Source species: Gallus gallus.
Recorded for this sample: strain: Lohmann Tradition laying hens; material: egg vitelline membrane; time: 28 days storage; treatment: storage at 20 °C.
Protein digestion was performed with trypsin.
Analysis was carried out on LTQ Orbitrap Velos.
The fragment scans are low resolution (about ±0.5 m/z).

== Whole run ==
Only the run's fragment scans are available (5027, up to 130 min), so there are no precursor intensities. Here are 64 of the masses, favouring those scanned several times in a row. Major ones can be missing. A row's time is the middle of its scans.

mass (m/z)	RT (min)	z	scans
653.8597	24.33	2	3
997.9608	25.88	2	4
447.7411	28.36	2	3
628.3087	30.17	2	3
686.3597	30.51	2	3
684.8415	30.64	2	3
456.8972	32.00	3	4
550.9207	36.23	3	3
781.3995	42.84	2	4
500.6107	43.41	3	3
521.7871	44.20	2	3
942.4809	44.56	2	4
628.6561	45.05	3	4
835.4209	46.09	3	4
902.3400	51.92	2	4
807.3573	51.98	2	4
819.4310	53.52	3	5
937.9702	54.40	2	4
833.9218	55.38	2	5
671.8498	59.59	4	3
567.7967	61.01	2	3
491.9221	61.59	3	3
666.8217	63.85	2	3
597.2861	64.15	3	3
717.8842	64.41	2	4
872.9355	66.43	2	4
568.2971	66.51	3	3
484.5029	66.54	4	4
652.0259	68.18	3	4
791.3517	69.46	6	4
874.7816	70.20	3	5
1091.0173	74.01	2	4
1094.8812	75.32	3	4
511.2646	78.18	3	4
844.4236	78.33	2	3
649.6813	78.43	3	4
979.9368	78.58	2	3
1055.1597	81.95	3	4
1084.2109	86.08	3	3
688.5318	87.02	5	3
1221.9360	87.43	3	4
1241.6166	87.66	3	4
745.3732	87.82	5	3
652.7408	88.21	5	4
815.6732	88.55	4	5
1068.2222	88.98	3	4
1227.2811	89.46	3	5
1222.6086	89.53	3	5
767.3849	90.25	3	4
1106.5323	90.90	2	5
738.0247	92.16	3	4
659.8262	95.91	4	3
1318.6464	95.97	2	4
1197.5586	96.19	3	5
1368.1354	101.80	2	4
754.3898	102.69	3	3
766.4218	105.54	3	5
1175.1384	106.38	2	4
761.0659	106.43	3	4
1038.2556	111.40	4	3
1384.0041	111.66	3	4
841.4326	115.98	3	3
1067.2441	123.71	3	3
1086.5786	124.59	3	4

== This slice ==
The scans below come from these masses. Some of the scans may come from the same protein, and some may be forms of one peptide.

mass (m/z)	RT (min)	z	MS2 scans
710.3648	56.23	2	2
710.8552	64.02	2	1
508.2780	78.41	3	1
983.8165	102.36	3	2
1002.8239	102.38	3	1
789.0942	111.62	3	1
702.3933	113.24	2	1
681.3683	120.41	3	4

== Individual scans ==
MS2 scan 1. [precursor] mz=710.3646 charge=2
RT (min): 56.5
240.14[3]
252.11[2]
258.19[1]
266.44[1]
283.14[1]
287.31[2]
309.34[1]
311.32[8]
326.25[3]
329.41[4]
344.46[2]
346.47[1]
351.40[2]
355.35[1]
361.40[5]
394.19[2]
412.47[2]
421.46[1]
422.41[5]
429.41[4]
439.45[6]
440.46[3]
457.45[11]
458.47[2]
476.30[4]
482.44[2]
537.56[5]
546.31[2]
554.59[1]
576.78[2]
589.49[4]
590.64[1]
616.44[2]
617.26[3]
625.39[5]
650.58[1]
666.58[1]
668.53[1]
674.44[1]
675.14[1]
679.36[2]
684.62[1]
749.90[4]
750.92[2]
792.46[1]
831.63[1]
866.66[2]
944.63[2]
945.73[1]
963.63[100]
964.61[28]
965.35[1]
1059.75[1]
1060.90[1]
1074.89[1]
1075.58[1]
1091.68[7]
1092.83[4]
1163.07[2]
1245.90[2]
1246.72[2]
Peak annotations: y3+ +SVR = 361.40; y4+ +D = 476.30; y5+ +L = 589.49; y7+ +YN = 866.66; y8+ +P = 963.63; y8++ = 482.44; y9+ +Q = 1091.68; y11++ +SA = 625.39; b4+ = 329.41; b5+ +Q = 457.45; y11-H2O++ = 616.44; b3-H2O+ = 240.14; b4-H2O+ = 311.32; b5-H2O+ = 439.45; a5+ = 429.41; y5+ iso1 = 590.64; y8+ iso1 = 964.61; y9+ iso1 = 1092.83
Best hit: GLSAQPYNLDSVR
Conf.: 99%

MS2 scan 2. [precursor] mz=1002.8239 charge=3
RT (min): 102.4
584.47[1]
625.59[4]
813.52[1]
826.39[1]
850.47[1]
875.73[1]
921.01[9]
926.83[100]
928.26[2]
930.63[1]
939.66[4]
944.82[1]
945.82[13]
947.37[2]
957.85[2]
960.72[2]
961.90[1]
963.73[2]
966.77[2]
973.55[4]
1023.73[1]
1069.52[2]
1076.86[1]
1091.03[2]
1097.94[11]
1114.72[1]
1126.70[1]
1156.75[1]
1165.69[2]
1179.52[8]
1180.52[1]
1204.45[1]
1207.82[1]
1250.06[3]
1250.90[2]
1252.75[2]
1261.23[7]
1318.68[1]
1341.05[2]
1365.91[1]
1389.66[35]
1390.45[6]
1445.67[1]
Peak annotations: y11++ = 625.59; y20++ = 1097.94; y21++ +Y = 1179.52; y23++ +C(+57.02)Y = 1341.05; y24++ +P = 1389.66; y24+++ = 926.83
Best hit: (+57.02)-ATPC(+57.02)YYGNTATVQC(+57.02)LPEGHFVLVVPR
Conf.: 65%
Close rivals: other - 35%

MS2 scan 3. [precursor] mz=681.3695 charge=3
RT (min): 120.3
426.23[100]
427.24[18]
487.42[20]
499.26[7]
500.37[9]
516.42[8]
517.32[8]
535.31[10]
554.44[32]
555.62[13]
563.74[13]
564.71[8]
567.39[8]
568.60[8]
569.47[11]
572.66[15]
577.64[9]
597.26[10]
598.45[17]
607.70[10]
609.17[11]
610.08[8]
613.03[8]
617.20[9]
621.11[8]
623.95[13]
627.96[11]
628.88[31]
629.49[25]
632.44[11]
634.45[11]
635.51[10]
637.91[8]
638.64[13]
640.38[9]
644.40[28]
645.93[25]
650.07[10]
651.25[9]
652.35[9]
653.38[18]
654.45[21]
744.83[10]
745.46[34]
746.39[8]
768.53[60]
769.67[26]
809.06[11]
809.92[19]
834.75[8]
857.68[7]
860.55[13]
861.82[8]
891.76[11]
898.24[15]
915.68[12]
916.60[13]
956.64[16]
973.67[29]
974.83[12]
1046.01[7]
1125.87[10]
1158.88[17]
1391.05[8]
Peak annotations: y4+ = 426.23; y5+ +Q = 554.44; y6+ +V = 653.38; y7+ +D = 768.53; y10++ +STI = 535.31; y16++ = 915.68; b7+ = 860.55; b8+ +I = 973.67; b11++ +STI = 637.91; b14++ +DVQ = 809.06; b15++ +P = 857.68; b11-H2O++ = 628.88; b4-H2O+ or b8++ = 487.42; y4+ iso1 = 427.24; y5+ iso1 = 555.62; b8+ iso1 = 974.83
Best hit: LVYENQLISTIDVQPGPR
Conf.: 90%

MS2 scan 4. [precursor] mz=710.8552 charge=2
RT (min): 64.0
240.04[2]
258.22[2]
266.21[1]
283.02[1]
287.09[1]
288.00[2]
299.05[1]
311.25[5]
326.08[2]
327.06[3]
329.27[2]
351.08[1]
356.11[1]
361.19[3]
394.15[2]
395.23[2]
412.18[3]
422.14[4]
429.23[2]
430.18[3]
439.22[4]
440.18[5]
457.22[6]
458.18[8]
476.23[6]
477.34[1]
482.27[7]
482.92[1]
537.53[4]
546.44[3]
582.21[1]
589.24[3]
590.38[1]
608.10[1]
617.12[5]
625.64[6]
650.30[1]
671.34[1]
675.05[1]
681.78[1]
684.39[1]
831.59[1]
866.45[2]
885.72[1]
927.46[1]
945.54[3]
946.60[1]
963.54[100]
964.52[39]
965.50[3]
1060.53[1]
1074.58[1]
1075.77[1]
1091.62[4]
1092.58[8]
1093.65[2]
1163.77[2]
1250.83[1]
Peak annotations: y3+ +SVR = 361.19; y4+ +D = 476.23; y5+ +L = 589.24; y7+ +YN = 866.45; y8+ +P = 963.54; y8++ = 482.27; y9+ +Q(+0.98) = 1092.58; y10+ +A = 1163.77; b3+ +GLS = 258.22; b5+ +AQ(+0.98) = 458.18; b3-H2O+ = 240.04; b4-H2O+ = 311.25; b5-H2O+ = 440.18; a5+ = 430.18; y4+ iso1 = 477.34; y5+ iso1 = 590.38; y8+ iso1 = 964.52; y9+ iso1 = 1093.65
Best hit: GLSAQ(+0.98)PYNLDSVR
Conf.: 50%
Close rivals: GLSAQPYN(+0.98)LDSVR - 40%

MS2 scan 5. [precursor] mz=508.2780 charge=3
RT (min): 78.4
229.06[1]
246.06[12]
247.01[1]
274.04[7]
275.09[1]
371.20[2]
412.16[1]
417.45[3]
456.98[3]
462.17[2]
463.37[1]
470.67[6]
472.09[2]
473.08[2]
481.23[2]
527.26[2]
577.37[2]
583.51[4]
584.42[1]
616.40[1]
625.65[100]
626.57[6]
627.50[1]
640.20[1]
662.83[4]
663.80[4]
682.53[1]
Peak annotations: y5+ = 583.51; y11++ = 625.65; y11+++ = 417.45; b2+ +C(+57.02)L = 274.04; b8++ = 470.67; a2+ = 246.06; y5+ iso1 = 584.42
Best hit: C(+57.02)LPEGHFVLVVPR
Conf.: 99%

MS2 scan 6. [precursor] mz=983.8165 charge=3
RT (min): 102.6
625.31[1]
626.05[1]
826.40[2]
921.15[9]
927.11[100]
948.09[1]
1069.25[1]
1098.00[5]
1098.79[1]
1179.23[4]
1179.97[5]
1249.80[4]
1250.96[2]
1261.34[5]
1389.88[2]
Peak annotations: y11+ = 1249.80; y20++ = 1098.00; y21++ +Y = 1179.23; y11+ iso1 = 1250.96
Best hit: ATPC(+57.02)YYGNTATVQC(+57.02)LPEGHFVLVVPR
Conf.: 60%
Close rivals: other - 40%

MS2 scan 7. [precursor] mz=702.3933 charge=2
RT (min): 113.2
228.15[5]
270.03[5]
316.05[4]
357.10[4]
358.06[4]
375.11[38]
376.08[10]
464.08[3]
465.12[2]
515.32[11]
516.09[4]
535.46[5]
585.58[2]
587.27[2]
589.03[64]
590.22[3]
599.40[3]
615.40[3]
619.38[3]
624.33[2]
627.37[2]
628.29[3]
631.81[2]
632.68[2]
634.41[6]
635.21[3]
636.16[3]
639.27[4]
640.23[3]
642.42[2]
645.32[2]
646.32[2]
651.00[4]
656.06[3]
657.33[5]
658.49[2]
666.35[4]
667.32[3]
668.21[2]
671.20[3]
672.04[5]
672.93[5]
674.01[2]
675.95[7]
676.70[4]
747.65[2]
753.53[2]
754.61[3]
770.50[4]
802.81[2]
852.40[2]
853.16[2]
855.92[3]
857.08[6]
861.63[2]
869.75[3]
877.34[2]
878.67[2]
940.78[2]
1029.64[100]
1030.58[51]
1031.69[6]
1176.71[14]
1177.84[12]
Peak annotations: y5+ = 535.46; y6+ +V = 634.41; y10+ = 1029.64; y11+ +F = 1176.71; y11++ = 589.03; b2+ +NL = 228.15; b3+ +F = 375.11; b6+ +PAN = 657.33; b7+ +L = 770.50; b6-H2O+ = 639.27; b7-NH3+ = 753.53; a5+ or y10++ = 515.32; b3+ iso1 = 376.08; y6+ iso1 = 635.21; b6+ iso1 = 658.49; y10+ iso1 = 1030.58; y11+ iso1 = 1177.84
Best hit: NLFPANLVAAAFR
Conf.: 99%

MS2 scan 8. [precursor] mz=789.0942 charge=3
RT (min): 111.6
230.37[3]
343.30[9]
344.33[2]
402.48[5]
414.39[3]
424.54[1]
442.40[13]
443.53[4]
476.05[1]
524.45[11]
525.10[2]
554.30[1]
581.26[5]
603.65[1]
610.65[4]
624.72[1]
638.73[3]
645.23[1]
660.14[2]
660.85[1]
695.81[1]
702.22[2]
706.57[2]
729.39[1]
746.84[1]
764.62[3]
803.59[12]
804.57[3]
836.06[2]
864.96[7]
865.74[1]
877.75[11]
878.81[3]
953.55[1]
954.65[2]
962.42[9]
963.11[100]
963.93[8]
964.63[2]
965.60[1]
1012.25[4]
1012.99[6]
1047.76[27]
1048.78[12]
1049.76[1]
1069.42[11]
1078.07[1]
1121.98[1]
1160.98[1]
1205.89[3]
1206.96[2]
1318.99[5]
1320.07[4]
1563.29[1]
Peak annotations: y6+ = 803.59; y6++ = 402.48; y8+ +PF = 1047.76; y8++ = 524.45; y9++ +L = 581.26; y17++ = 962.42; y18++ +V = 1012.25; b2+ +TQ = 230.37; b3+ +L = 343.30; b4+ +V = 442.40; b6+ +PV = 638.73; b10+ = 964.63; b12+ +LQ = 1205.89; b13+ +L = 1318.99; b13++ = 660.14; a4+ = 414.39; a6+ = 610.65; a8+ = 764.62; b4+ iso1 = 443.53; y6+ iso1 = 804.57; b10+ iso1 = 965.60; y8+ iso1 = 1048.78; b12+ iso1 = 1206.96; b13+ iso1 = 1320.07
Best hit: TQLVPVGPATLQLPFPSH(+15.99)YQR
Conf.: 45%
Close rivals: TQLVPVGPATLQLPFP(+15.99)SHYQR - 20%; other - 35%

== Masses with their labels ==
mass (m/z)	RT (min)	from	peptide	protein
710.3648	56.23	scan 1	GLSAQPYNLDSVR	ZP1
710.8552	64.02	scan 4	GLSAQ(+0.98)PYNLDSVR (site uncertain)	ZP1
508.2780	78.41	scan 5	C(+57.02)LPEGHFVLVVPR	ZP1
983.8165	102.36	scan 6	ATPC(+57.02)YYGNTATVQC(+57.02)LPEGHFVLVVPR (uncertain)	ZP1, if the peptide is right
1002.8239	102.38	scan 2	(+57.02)-ATPC(+57.02)YYGNTATVQC(+57.02)LPEGHFVLVVPR (uncertain)	ZP1, if the peptide is right
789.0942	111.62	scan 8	TQLVPVGPATLQLPFPSH(+15.99)YQR (only a guess)	ZP1, if the peptide is right
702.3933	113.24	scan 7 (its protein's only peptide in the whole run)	NLFPANLVAAAFR	SLC1A4 (rests on one peptide)
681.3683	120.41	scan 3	LVYENQLISTIDVQPGPR	ZP1

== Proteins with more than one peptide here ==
- Scans 1, 3, 4 and 5: 3 peptides of Zona pellucida glycoprotein 1 (ZP1, A0A8V0Z7G6). These scans cover residues 692-717 and 755-772 of its 1100 residues. Scans 2, 6 and 8 may belong here too.